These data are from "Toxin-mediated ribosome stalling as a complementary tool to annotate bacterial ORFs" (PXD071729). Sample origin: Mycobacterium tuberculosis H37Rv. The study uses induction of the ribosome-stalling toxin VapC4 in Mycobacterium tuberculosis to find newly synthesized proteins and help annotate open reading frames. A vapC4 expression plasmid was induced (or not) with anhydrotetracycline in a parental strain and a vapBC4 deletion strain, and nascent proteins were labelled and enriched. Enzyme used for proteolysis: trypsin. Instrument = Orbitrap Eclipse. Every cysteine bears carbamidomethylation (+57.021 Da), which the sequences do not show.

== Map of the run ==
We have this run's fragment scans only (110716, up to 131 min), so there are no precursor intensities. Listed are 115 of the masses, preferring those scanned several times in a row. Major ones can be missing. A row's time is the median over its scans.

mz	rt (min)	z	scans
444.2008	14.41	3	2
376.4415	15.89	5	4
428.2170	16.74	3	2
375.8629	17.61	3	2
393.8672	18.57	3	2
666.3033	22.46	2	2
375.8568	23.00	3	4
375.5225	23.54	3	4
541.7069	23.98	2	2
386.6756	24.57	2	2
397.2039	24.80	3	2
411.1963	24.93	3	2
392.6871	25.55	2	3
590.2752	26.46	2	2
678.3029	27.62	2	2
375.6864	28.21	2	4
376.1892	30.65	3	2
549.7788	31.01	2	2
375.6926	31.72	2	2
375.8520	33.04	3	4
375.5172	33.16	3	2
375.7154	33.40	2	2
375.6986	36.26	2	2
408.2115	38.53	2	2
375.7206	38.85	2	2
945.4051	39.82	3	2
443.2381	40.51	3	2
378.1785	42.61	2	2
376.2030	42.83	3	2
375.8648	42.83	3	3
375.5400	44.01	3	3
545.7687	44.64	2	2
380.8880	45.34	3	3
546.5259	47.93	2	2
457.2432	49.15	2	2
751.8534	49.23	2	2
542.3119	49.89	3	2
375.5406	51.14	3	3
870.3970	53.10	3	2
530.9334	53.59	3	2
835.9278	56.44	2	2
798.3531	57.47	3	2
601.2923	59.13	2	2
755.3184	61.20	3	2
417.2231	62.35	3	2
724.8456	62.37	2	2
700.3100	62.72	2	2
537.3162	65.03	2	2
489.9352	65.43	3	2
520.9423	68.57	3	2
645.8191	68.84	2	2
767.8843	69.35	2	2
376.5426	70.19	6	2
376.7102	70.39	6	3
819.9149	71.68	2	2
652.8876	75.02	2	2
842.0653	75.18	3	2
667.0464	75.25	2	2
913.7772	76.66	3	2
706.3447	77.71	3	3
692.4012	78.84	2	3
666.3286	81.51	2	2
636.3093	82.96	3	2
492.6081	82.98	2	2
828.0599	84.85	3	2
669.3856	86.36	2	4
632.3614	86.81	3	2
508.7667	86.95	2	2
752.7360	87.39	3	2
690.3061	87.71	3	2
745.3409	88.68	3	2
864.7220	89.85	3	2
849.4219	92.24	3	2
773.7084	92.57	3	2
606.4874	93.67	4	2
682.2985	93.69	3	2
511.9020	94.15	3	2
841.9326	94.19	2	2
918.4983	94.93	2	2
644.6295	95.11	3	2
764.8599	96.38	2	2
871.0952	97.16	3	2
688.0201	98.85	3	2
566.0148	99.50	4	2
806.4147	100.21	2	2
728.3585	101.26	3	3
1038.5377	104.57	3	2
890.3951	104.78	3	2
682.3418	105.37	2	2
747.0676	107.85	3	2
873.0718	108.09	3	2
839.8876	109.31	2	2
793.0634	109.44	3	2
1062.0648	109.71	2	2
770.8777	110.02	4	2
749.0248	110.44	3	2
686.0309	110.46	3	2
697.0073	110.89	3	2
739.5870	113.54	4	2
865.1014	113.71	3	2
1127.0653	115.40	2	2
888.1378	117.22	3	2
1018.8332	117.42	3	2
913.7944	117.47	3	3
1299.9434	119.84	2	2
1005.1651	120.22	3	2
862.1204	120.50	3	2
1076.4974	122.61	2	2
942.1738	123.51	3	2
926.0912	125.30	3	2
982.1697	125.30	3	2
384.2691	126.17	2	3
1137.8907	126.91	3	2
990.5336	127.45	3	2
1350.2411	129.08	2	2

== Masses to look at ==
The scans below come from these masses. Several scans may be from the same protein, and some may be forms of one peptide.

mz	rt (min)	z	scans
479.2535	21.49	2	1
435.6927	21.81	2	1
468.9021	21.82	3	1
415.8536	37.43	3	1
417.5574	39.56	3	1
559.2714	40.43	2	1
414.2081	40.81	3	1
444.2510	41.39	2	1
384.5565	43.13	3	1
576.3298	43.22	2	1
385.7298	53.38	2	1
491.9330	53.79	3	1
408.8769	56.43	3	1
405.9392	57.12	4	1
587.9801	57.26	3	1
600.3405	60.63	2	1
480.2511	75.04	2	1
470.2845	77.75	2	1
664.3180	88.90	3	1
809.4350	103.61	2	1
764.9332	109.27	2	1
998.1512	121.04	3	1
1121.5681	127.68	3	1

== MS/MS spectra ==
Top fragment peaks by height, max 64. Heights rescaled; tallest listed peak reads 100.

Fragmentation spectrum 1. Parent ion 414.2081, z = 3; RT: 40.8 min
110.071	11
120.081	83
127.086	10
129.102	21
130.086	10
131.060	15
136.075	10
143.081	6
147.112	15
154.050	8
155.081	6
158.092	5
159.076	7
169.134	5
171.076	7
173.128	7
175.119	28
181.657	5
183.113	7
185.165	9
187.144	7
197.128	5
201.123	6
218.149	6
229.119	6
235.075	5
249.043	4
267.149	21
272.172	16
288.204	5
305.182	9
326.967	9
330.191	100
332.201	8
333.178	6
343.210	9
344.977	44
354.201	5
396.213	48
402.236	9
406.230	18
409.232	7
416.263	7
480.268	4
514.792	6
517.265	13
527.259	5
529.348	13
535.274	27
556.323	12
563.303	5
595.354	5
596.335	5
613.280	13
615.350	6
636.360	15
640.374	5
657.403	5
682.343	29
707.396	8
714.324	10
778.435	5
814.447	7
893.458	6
Fragment assignments:
175.12 → y1
272.17 → y2
409.23 → y3
636.36 → y6
707.40 → y7
354.20 → y7++
778.44 → y8
893.46 → y9
235.08 → b2
158.09 → y1-NH3
171.08 → b2-CH4SO
110.07 → immonium H
Proposed peptide: SM[Oxidation]IDAAGGLHPR
Posterior probability: 90%
Other possibilities: none close

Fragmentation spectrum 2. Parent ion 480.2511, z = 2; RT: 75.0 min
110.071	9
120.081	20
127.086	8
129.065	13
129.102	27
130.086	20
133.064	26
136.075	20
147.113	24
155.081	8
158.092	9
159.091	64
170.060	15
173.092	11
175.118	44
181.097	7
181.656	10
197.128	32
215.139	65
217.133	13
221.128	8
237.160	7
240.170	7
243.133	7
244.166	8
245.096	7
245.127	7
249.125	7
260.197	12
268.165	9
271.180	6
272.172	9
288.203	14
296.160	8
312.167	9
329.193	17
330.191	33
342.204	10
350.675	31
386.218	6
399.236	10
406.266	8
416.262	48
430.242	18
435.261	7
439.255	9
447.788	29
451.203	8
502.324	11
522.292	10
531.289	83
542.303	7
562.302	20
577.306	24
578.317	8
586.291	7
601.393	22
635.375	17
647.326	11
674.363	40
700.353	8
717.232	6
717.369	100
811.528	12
Fragment assignments:
175.12 → y1
288.20 → y2
416.26 → y3
531.29 → y4
717.37 → y5
243.13 → b2
158.09 → y1-NH3
271.18 → y2-NH3
399.24 → y3-NH3
350.68 → y5-NH3++
215.14 → a2
159.09 → immonium W
Proposed peptide: EIWDQLR
Posterior probability: 90%
Other possibilities: none close
Likely also present: AAGHNITVPFTPGR/3 at m/z 479.93, with y3 329.19, y4 430.24, b5 451.20, y5 577.31, y6 674.36

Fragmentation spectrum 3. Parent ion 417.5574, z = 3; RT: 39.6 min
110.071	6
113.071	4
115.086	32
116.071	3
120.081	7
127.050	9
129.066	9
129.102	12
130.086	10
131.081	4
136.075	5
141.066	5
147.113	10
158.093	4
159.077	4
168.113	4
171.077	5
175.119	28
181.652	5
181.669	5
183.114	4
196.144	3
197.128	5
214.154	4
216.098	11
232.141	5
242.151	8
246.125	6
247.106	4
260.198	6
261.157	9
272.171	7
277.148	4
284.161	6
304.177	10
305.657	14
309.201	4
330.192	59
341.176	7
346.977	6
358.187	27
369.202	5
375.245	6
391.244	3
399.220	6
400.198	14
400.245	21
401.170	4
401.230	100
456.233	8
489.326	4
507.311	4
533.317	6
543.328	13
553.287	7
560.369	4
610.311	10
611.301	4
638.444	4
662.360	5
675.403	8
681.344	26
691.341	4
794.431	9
Fragment assignments:
175.12 → y1
232.14 → y2
369.20 → y3
456.23 → y4
553.29 → y5
277.15 → y5++
610.31 → y6
305.66 → y6++
681.34 → y7
341.18 → y7++
794.43 → y8
216.10 → b2
158.09 → y1-NH3
242.15 → int(IAG)
110.07 → immonium H
Proposed peptide: TNLQIAGPSHGR
Posterior probability: 99%
Other possibilities: none close

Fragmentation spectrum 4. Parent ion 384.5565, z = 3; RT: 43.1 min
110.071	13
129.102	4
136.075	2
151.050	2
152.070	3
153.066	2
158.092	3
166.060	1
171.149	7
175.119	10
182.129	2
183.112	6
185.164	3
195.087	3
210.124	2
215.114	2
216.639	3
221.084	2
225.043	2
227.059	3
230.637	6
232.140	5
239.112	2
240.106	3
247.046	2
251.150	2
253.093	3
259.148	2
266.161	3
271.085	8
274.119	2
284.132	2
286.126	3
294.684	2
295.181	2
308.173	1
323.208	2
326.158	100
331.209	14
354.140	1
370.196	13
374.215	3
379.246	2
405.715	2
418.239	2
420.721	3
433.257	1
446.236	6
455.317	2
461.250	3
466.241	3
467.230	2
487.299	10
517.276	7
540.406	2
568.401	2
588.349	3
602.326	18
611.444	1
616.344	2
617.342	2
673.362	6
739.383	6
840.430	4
Fragment assignments:
175.12 → y1
374.22 → y3
487.30 → y4
602.33 → y5
739.38 → y6
370.20 → y6++
840.43 → y7
420.72 → y7++
158.09 → y1-NH3
171.15 → a2
354.14 → int(THD)
110.07 → immonium H
Proposed peptide: VVLTHDIAQR
Posterior probability: 99%
Other possibilities: none close
Likely also present: QVIHGVADVGR/3 at m/z 384.22, with y2 232.14, y3 331.21, y4 446.24, y5 517.28, y6 616.34, y7 673.36

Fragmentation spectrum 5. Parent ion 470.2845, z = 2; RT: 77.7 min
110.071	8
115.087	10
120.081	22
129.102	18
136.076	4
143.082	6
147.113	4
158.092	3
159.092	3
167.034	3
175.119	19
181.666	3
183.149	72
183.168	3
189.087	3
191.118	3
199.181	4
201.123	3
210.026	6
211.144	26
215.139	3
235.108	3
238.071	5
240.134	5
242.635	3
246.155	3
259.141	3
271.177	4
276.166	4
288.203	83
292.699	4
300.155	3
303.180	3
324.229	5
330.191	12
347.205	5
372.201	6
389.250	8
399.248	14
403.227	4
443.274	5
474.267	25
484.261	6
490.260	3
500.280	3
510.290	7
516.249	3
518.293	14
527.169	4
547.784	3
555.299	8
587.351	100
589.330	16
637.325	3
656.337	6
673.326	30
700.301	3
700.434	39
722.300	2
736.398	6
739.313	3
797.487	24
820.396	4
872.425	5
Fragment assignments:
175.12 → y1
288.20 → y2
403.23 → y3
474.27 → y4
587.35 → y5
700.43 → y6
797.49 → y7
399.25 → y7++
143.08 → b2
240.13 → b3
158.09 → y1-NH3
271.18 → y2-NH3
115.09 → a2
183.15 → int(PI-CO)
211.14 → int(PI)
300.16 → int(LAD)
324.23 → int(PIL)
510.29 → int(PILAD)
Proposed peptide: AAPILADLR
Posterior probability: 99%
Other possibilities: none close
Likely also present: RGASVSDFAEITR/3 at m/z 470.24, with y2 276.17, b4 372.20, y3 389.25, y4 518.29, y5 589.33, b7 673.33, y6 736.40, b8 820.40

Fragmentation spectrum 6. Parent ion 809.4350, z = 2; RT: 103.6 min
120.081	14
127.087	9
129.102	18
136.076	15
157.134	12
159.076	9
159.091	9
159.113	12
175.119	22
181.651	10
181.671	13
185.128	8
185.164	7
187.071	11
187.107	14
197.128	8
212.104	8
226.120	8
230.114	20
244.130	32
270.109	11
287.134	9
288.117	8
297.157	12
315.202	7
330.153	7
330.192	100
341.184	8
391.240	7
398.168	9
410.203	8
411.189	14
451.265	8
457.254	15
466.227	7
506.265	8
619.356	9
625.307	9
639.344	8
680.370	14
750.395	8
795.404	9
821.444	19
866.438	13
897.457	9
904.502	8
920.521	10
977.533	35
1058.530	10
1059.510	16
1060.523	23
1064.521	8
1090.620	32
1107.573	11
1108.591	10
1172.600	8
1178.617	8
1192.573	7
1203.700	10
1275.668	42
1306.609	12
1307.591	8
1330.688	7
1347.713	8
Fragment assignments:
175.12 → y1
680.37 → y6
795.40 → y7
866.44 → y8
1107.57 → y11
1178.62 → y12
1275.67 → y13
187.11 → b2
244.13 → b3
639.34 → b8
1108.59 → b13
226.12 → b3-H2O
159.11 → a2
297.16 → int(PAGA)
120.08 → immonium F
Proposed peptide: SVGVPAGAIADAVTSFR
Posterior probability: 99%
Other possibilities: none close
Likely also present: GETQILGVTTLDMIK/2 at m/z 809.94, with b2 187.07, b3 288.12, y3 391.24, y4 506.27, y7 821.44, y9 977.53, y10 1090.62, y11 1203.70

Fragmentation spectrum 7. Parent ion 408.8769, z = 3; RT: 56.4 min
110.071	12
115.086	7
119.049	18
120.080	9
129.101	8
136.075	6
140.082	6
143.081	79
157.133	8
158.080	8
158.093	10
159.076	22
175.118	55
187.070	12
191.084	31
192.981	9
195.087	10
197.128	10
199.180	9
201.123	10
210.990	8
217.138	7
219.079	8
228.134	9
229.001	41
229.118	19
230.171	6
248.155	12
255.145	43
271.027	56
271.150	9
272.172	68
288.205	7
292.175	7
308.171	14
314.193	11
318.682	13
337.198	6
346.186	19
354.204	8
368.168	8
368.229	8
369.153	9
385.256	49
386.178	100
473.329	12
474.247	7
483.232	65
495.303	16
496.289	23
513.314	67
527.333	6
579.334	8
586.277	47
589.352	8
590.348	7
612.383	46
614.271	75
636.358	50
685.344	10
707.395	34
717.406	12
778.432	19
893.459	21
Relative to scan 1, this peptide measures about 15.99 Da lighter. Recurring here: scan 1's y1, y2, y6, y7, y7++, y8 and y9. Moved by the same mass: scan 1's b2 to 219.08.
Fragment assignments:
175.12 → y1
272.17 → y2
579.33 → y5
636.36 → y6
318.68 → y6++
707.40 → y7
354.20 → y7++
778.43 → y8
893.46 → y9
219.08 → b2
158.09 → y1-NH3
255.15 → y2-NH3
191.08 → a2
228.13 → int(GGL)
308.17 → int(GLH)
110.07 → immonium H
Proposed peptide: SMIDAAGGLHPR
Posterior probability: 95%
Other possibilities: none close
Likely also present: RNDPMVQIPR/3 at m/z 409.22, with b2 271.15, y3 385.26, b3 386.18, b4 483.23, y4 513.31, y5 612.38, b5 614.27

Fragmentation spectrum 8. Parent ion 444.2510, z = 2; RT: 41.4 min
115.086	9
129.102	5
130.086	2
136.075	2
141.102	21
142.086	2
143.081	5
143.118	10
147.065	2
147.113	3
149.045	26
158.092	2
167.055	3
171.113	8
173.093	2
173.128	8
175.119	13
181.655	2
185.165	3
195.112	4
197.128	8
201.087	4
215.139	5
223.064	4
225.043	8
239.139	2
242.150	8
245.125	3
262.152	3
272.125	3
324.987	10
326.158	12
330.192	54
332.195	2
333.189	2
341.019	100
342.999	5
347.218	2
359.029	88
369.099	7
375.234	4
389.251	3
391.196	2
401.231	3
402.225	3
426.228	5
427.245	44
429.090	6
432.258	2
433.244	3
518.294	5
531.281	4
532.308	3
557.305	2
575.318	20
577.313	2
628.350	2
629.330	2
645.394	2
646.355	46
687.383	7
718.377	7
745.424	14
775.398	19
Fragment assignments:
175.12 → y1
262.15 → y2
375.23 → y3
575.32 → y5
646.36 → y6
745.42 → y7
143.08 → b2
242.15 → b3
158.09 → y1-NH3
245.13 → y2-NH3
557.31 → y5-H2O
628.35 → y6-H2O
629.33 → y6-NH3
115.09 → a2
Proposed peptide: AAVAEALSR
Posterior probability: 99%
Other possibilities: none close
Likely also present: LGAEEITR/2 at m/z 444.74, with b2 171.11, y3 389.25, y4 518.29, y6 718.38, y7 775.40

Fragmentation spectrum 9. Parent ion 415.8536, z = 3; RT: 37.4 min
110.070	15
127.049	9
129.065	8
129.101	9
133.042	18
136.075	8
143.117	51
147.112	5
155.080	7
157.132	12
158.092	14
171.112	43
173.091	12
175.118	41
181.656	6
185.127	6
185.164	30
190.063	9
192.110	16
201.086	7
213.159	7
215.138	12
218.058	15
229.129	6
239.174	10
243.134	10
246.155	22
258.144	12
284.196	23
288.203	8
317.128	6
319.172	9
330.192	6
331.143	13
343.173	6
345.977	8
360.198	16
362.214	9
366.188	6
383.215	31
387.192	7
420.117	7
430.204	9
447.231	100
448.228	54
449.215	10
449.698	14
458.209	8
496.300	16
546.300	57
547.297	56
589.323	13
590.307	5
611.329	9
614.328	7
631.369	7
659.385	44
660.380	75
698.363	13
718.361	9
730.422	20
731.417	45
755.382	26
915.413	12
Fragment assignments:
175.12 → y1
246.16 → y2
383.22 → y3
192.11 → y3++
496.30 → y4
611.33 → y5
698.36 → y6
755.38 → y7
915.41 → y8
458.21 → y8++
218.06 → b2
331.14 → b3
158.09 → y1-NH3
229.13 → y2-NH3
366.19 → y3-NH3
449.70 → y8-NH3++
133.04 → a1
190.06 → a2
420.12 → int(CGSD)
110.07 → immonium H
Proposed peptide: CGICGSDLHAR
Posterior probability: 99%
Other possibilities: none close
Likely also present: VALVSGGAR/2 at m/z 415.25, with b2 171.11, b3 284.20, y4 360.20, y5 447.23, y6 546.30, y7 659.39, y8 730.42

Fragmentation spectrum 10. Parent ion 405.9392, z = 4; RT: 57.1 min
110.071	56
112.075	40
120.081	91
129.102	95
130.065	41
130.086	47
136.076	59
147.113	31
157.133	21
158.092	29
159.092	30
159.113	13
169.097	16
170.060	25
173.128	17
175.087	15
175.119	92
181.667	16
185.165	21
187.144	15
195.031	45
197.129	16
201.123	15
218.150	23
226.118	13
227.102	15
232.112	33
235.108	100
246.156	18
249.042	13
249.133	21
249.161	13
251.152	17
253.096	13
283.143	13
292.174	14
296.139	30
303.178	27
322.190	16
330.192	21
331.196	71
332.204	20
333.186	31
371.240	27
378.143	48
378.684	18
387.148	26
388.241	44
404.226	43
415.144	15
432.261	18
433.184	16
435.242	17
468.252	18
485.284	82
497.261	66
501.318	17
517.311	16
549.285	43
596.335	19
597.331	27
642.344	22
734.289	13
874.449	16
Fragment assignments:
175.12 → y1
303.18 → y3
497.26 → y5
249.13 → y5++
596.34 → y6
378.68 → y7++
227.10 → b2
158.09 → y1-NH3
433.18 → b4-H2O
734.29 → b6-H2O
110.07 → immonium H
159.09 → immonium W
Proposed peptide: EPHSWDLCVGHAGR
Posterior probability: 90%
Other possibilities: none close

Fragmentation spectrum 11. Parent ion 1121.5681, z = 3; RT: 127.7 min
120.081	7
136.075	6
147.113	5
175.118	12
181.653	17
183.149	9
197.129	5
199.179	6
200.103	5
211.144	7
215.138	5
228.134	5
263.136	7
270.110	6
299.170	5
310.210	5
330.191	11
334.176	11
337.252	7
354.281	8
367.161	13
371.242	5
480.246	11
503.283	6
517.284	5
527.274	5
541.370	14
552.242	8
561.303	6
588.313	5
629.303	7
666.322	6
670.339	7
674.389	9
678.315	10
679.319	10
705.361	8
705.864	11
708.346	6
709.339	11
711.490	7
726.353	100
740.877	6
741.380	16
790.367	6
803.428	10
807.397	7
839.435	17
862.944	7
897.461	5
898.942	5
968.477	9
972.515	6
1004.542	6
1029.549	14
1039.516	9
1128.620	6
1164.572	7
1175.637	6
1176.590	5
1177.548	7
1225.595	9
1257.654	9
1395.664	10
Fragment assignments:
175.12 → y1
629.30 → y5
726.35 → y6
839.44 → y7
968.48 → y8
1039.52 → y9
263.14 → b2
334.18 → b3
561.30 → b6
674.39 → b7
803.43 → b8
708.35 → y6-H2O
183.15 → int(LP-CO)
211.14 → int(LP)
228.13 → int(AVG)
299.17 → int(AVGA)
552.24 → int(PPQND)
120.08 → immonium F
136.08 → immonium Y
Proposed peptide: YVAVGAIEPQFYAAMLAGLGLDAAELPPQNDR at M+2
Posterior probability: 55%
Other possibilities: YVAVGAIEPQ[Deamidated]FYAAMLAGLGLDAAELPPQNDR at M+1 35%

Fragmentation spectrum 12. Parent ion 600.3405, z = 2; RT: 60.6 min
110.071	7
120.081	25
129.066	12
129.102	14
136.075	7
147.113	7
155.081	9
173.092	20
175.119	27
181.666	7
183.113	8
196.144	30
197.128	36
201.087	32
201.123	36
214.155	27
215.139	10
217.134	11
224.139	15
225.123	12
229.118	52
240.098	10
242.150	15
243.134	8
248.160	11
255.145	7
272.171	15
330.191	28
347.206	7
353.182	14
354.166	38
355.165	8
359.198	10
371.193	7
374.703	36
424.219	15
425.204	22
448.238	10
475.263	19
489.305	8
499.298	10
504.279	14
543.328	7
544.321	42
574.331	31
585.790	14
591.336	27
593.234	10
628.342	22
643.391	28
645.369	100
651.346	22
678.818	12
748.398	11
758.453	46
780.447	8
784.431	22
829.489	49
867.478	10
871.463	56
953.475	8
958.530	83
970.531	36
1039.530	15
Fragment assignments:
175.12 → y1
347.21 → y3
475.26 → y4
574.33 → y5
645.37 → y6
758.45 → y7
829.49 → y8
958.53 → y9
242.15 → b2
371.19 → b3
628.34 → y6-NH3
224.14 → b2-H2O
225.12 → b2-NH3
353.18 → b3-H2O
354.17 → b3-NH3
424.22 → b4-H2O
425.20 → b4-NH3
214.16 → a2
591.34 → parent-H2O++
155.08 → int(AT-H2O)
173.09 → int(AT)
201.09 → int(EA)
215.14 → int(LE-CO)
243.13 → int(LE)
Proposed peptide: QLEAIAVQATR
Posterior probability: 99%
Other possibilities: none close
Likely also present: VEVSGVENIPR/2 at m/z 599.83, with b2 229.12, y2 272.17, y4 499.30, y7 784.43, y8 871.46, y9 970.53

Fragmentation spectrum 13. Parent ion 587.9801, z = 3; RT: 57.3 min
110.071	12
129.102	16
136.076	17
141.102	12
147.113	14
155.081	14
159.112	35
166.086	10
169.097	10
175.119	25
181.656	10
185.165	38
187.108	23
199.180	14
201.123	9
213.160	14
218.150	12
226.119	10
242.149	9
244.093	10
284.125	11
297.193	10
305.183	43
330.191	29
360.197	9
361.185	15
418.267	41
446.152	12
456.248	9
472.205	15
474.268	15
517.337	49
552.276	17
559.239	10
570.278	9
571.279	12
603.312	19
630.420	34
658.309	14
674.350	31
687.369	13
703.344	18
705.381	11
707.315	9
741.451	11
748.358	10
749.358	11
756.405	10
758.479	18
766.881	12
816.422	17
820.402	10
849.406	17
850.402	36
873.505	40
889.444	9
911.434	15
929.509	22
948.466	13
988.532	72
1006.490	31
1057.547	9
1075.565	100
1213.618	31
Fragment assignments:
175.12 → y1
361.19 → y3
474.27 → y4
603.31 → y5
674.35 → y6
889.44 → y8
1213.62 → y12
213.16 → b2
873.51 → b9
766.88 → y15-NH3++
185.17 → a2
110.07 → immonium H
Proposed peptide: VLQAHPGGLSQAEIGER
Posterior probability: 99%
Other possibilities: none close
Likely also present: VSDDQIVLSAK/2 at m/z 587.82, with y1 147.11, b2 187.11, y2 218.15, y3 305.18, y4 418.27, y5 517.34, y6 630.42, b6 658.31, y7 758.48, y9 988.53, y10 1075.57

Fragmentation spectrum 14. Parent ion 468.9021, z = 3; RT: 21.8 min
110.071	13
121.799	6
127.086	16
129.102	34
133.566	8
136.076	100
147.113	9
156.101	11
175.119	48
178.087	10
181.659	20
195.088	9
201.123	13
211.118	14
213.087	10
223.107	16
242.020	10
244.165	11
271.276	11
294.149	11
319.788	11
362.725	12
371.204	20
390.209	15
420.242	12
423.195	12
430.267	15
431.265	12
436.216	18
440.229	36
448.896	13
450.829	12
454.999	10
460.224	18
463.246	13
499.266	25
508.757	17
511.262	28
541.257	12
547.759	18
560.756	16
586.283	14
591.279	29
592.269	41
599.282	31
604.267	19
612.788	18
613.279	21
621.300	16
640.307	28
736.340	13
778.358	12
Fragment assignments: no ion series assigned
Proposed peptide: not identified

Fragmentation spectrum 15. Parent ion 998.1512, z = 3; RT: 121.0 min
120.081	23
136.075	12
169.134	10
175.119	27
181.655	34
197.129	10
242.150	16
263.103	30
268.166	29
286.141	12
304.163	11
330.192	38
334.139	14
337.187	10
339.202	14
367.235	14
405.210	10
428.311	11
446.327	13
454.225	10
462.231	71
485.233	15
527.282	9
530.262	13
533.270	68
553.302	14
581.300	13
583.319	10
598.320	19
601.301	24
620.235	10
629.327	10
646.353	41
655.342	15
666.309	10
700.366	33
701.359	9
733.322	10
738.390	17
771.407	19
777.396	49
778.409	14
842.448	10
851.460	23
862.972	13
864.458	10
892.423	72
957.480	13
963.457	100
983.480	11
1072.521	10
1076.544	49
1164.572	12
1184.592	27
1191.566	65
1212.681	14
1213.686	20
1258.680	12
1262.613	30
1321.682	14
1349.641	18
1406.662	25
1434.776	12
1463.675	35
Fragment assignments:
175.12 → y1
304.16 → y2
405.21 → y3
462.23 → y4
533.27 → y5
646.35 → y6
777.40 → y7
892.42 → y8
963.46 → y9
1076.54 → y10
1191.57 → y11
1262.61 → y12
1349.64 → y13
1406.66 → y14
1463.68 → y15
263.10 → b2
334.14 → b3
530.26 → b5
601.30 → b6
700.37 → b7
771.41 → b8
842.45 → b9
957.48 → b10
1184.59 → b12
629.33 → y6-NH3
666.31 → y13-H2O++
169.13 → int(PV-CO)
197.13 → int(PV)
242.15 → int(AVA)
268.17 → int(APV)
339.20 → int(APVA)
367.24 → int(PVAV)
120.08 → immonium F
Proposed peptide: FDAPVAVAADNLIMTGGSADLADMIAGTER
Posterior probability: 99%
Other possibilities: none close

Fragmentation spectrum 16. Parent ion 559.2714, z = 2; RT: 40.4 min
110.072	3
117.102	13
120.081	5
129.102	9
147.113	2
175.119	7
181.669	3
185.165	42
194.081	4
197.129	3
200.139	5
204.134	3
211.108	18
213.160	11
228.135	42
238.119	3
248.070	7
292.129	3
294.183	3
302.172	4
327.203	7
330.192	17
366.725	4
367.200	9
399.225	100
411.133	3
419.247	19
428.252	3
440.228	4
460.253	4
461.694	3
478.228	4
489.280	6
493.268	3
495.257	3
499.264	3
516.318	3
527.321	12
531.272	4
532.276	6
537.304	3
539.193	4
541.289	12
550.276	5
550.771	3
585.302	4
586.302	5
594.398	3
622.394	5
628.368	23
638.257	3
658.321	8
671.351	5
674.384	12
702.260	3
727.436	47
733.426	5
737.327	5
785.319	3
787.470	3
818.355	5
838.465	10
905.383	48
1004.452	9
Fragment assignments:
147.11 → y1
204.13 → y2
367.20 → y3
495.26 → y4
658.32 → y5
818.36 → y6
905.38 → y7
1004.45 → y8
213.16 → b2
129.10 → y1-H2O
478.23 → y4-NH3
185.17 → a2
411.13 → int(SCY)
539.19 → int(SCYQ)
Proposed peptide: IVSCYQYGK
Posterior probability: 99%
Other possibilities: none close

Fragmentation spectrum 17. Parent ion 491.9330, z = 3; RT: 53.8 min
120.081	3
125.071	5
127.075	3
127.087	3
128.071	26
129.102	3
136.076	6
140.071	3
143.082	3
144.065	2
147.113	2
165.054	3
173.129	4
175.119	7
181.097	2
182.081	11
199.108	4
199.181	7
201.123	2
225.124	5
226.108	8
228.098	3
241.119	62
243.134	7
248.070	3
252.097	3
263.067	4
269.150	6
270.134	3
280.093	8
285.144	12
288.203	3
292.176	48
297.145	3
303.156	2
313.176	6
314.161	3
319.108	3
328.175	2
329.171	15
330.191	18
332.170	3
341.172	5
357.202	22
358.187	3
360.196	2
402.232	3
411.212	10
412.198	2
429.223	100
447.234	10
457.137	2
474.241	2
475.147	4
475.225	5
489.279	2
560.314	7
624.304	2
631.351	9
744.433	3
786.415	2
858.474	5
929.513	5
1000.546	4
Fragment assignments:
175.12 → y1
489.28 → y4
560.31 → y5
631.35 → y6
744.43 → y7
858.47 → y8
929.51 → y9
1000.55 → y10
624.30 → y12++
474.24 → b4
199.18 → a2
Proposed peptide: ILSCAANLAAEGKR
Posterior probability: 90%
Other possibilities: none close

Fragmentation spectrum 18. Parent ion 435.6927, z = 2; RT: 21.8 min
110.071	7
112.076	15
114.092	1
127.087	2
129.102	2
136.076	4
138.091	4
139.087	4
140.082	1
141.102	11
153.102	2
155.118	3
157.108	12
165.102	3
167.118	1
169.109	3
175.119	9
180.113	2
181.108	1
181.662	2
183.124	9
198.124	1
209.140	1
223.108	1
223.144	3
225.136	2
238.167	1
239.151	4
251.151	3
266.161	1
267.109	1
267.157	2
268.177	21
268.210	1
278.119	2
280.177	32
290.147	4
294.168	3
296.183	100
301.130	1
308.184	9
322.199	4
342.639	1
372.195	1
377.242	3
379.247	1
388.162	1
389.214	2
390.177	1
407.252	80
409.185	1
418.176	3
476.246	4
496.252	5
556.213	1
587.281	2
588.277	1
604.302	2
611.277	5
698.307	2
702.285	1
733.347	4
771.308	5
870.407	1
Fragment assignments:
175.12 → y1
496.25 → y4
611.28 → y5
771.31 → y6
157.11 → y1-H2O
136.08 → immonium Y
Proposed peptide: VCDGTYR
Posterior probability: 75%
Other possibilities: none close

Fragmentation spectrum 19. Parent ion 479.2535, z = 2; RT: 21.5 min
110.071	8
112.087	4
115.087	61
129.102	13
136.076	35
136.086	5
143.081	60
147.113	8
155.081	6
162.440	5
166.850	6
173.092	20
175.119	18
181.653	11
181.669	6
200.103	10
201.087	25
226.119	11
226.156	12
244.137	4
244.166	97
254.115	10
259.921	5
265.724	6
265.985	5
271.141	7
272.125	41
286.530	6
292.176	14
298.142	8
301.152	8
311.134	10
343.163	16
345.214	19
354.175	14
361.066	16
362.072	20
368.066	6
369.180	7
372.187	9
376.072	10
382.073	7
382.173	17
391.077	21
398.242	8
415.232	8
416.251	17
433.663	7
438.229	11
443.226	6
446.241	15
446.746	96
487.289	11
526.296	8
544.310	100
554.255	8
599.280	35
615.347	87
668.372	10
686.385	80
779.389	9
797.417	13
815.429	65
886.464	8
Fragment assignments:
147.11 → y1
244.17 → y2
345.21 → y3
416.25 → y4
487.29 → y5
544.31 → y6
615.35 → y7
686.39 → y8
815.43 → y9
886.46 → y10
143.08 → b2
272.13 → b3
343.16 → b4
129.10 → y1-H2O
226.16 → y2-H2O
398.24 → y4-H2O
526.30 → y6-H2O
668.37 → y8-H2O
797.42 → y9-H2O
254.12 → b3-H2O
115.09 → a2
155.08 → int(AT-H2O)
173.09 → int(AT)
200.10 → int(AAG)
201.09 → int(AE)
271.14 → int(AAGA)
301.15 → int(GAAT)
Proposed peptide: AAEAAGAATPK
Posterior probability: 99%
Other possibilities: none close

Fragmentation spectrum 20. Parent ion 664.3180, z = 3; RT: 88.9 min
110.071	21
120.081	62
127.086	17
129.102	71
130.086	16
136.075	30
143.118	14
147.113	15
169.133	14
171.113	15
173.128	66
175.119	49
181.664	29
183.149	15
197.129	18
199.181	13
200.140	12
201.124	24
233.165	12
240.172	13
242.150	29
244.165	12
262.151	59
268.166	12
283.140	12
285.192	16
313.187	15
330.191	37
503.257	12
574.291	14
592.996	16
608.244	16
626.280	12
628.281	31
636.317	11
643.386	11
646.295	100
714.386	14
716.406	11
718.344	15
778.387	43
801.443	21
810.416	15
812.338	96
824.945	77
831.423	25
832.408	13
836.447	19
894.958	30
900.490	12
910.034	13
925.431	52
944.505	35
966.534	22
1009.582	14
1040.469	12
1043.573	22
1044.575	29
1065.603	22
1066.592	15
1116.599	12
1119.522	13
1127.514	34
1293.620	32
Fragment assignments: no ion series assigned
Proposed peptide: unidentified

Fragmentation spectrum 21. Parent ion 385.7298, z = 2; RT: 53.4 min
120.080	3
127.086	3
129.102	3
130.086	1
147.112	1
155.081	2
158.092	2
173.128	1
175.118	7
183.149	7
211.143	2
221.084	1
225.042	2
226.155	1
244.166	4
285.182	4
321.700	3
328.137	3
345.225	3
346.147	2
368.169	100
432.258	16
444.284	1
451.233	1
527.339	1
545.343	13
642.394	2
Fragment assignments:
175.12 → y1
345.23 → y3
432.26 → y4
545.34 → y5
642.39 → y6
321.70 → y6++
158.09 → y1-NH3
Proposed peptide: AGPLSGLR
Posterior probability: 99%
Other possibilities: none close

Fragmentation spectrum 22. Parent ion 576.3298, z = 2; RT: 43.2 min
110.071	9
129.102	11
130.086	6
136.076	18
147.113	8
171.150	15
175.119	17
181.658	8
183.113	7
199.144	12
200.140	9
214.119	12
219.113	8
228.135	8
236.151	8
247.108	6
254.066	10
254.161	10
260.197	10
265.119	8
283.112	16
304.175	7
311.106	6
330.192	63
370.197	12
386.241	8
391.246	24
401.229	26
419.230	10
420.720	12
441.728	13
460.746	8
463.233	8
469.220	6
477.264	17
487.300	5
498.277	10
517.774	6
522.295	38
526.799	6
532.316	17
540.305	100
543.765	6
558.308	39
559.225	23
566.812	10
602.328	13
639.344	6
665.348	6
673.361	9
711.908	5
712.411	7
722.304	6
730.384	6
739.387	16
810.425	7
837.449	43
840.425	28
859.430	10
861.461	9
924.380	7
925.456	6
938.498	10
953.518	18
Same neutral mass as scan 4, in a different charge state and at about the same time. Shared peaks include that scan's y1, y4, y5, y6, y6++ and y7++.
Fragment assignments:
175.12 → y1
487.30 → y4
602.33 → y5
739.39 → y6
370.20 → y6++
420.72 → y7++
953.52 → y8
477.26 → y8++
526.80 → y9++
199.14 → b2
171.15 → a2
110.07 → immonium H
Proposed peptide: VVLTHDIAQR
Posterior probability: 99%
Other possibilities: none close

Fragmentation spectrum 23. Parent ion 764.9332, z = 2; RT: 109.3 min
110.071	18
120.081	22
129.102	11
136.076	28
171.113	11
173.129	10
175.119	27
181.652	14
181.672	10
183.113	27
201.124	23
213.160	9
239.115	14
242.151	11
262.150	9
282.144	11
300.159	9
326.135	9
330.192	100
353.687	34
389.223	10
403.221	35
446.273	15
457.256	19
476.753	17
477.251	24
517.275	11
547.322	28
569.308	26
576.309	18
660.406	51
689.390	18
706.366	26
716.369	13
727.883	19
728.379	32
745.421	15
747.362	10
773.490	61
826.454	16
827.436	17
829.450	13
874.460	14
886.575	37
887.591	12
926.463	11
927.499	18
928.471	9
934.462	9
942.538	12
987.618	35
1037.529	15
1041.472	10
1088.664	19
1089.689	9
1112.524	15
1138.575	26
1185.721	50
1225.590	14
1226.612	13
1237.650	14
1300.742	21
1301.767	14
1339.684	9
Fragment assignments:
175.12 → y1
446.27 → y4
547.32 → y5
660.41 → y6
773.49 → y7
886.58 → y8
987.62 → y9
1088.66 → y10
1185.72 → y11
1300.74 → y12
326.14 → b3-H2O
201.12 → a2
Proposed peptide: EVDPTTLLLTGLTR
Posterior probability: 99%
Other possibilities: none close

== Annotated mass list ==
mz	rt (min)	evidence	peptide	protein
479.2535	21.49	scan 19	AAEAAGAATPK	Possible dehydrogenase (O69693)
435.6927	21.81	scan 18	VCDGTYR (uncertain)	Rv3766, if the peptide is right
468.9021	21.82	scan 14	unknown	-
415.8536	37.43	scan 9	CGICGSDLHAR	Possible dehydrogenase (O69693)
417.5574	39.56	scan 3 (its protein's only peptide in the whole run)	TNLQIAGPSHGR	Possible oxidoreductase (O53537) (rests on one peptide)
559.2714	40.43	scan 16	IVSCYQYGK	Rv2525c
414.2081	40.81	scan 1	SM[Oxidation]IDAAGGLHPR	Rv3766
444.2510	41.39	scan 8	AAVAEALSR	murD
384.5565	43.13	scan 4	VVLTHDIAQR	phoH2
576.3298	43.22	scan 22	VVLTHDIAQR	phoH2
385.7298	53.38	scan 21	AGPLSGLR	mcr
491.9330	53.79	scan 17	ILSCAANLAAEGKR	phoH2
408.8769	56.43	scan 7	SMIDAAGGLHPR	Rv3766
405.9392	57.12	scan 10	EPHSWDLCVGHAGR	DUF3499 domain-containing protein (O53351)
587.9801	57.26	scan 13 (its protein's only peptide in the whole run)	VLQAHPGGLSQAEIGER	Rv1719 (rests on one peptide)
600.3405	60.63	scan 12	QLEAIAVQATR	FHA domain-containing protein (P96214)
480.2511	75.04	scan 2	EIWDQLR	Rv3766
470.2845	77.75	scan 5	AAPILADLR	FHA domain-containing protein (P96214)
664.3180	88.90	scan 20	unknown	-
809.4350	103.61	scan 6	SVGVPAGAIADAVTSFR	murD
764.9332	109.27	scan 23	EVDPTTLLLTGLTR	Conserved protein (P71898)
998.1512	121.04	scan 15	FDAPVAVAADNLIMTGGSADLADMIAGTER	Conserved protein (P71898)
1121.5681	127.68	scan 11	YVAVGAIEPQFYAAMLAGLGLDAAELPPQNDR at M+2 (uncertain)	mcr

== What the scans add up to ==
- Scans 1, 2 and 7: 2 peptides of Uncharacterized protein Rv3766 (Rv3766, O69731). These scans cover residues 77-88 and 230-236 of its 274 residues. Scan 18 may belong here too.
- Scans 4, 17 and 22: 2 peptides of Protein PhoH2 (phoH2, O53443). These scans cover residues 107-120 and 372-381 of its 433 residues.
- Scans 5 and 12: 2 peptides of FHA domain-containing protein (Rv3863, P96214). These scans cover residues 285-304 of its 392 residues.
- Scans 6 and 8: 2 peptides of UDP-N-acetylmuramoylalanine--D-glutamate ligase (murD, P9WJL5). These scans cover residues 303-319 and 393-401 of its 496 residues.
- Scans 9 and 19: 2 peptides of Possible dehydrogenase (Rv3726, O69693). These scans cover residues 33-43 and 265-275 of its 397 residues.
- Scans 11 and 21: 2 peptides of Alpha-methylacyl-CoA racemase (mcr, O06543). These scans cover residues 2-9 and 234-265 of its 360 residues.
- Scans 15 and 23: 2 peptides of Conserved protein (Rv2314c, P71898). These scans cover residues 332-361 and 373-386 of its 457 residues.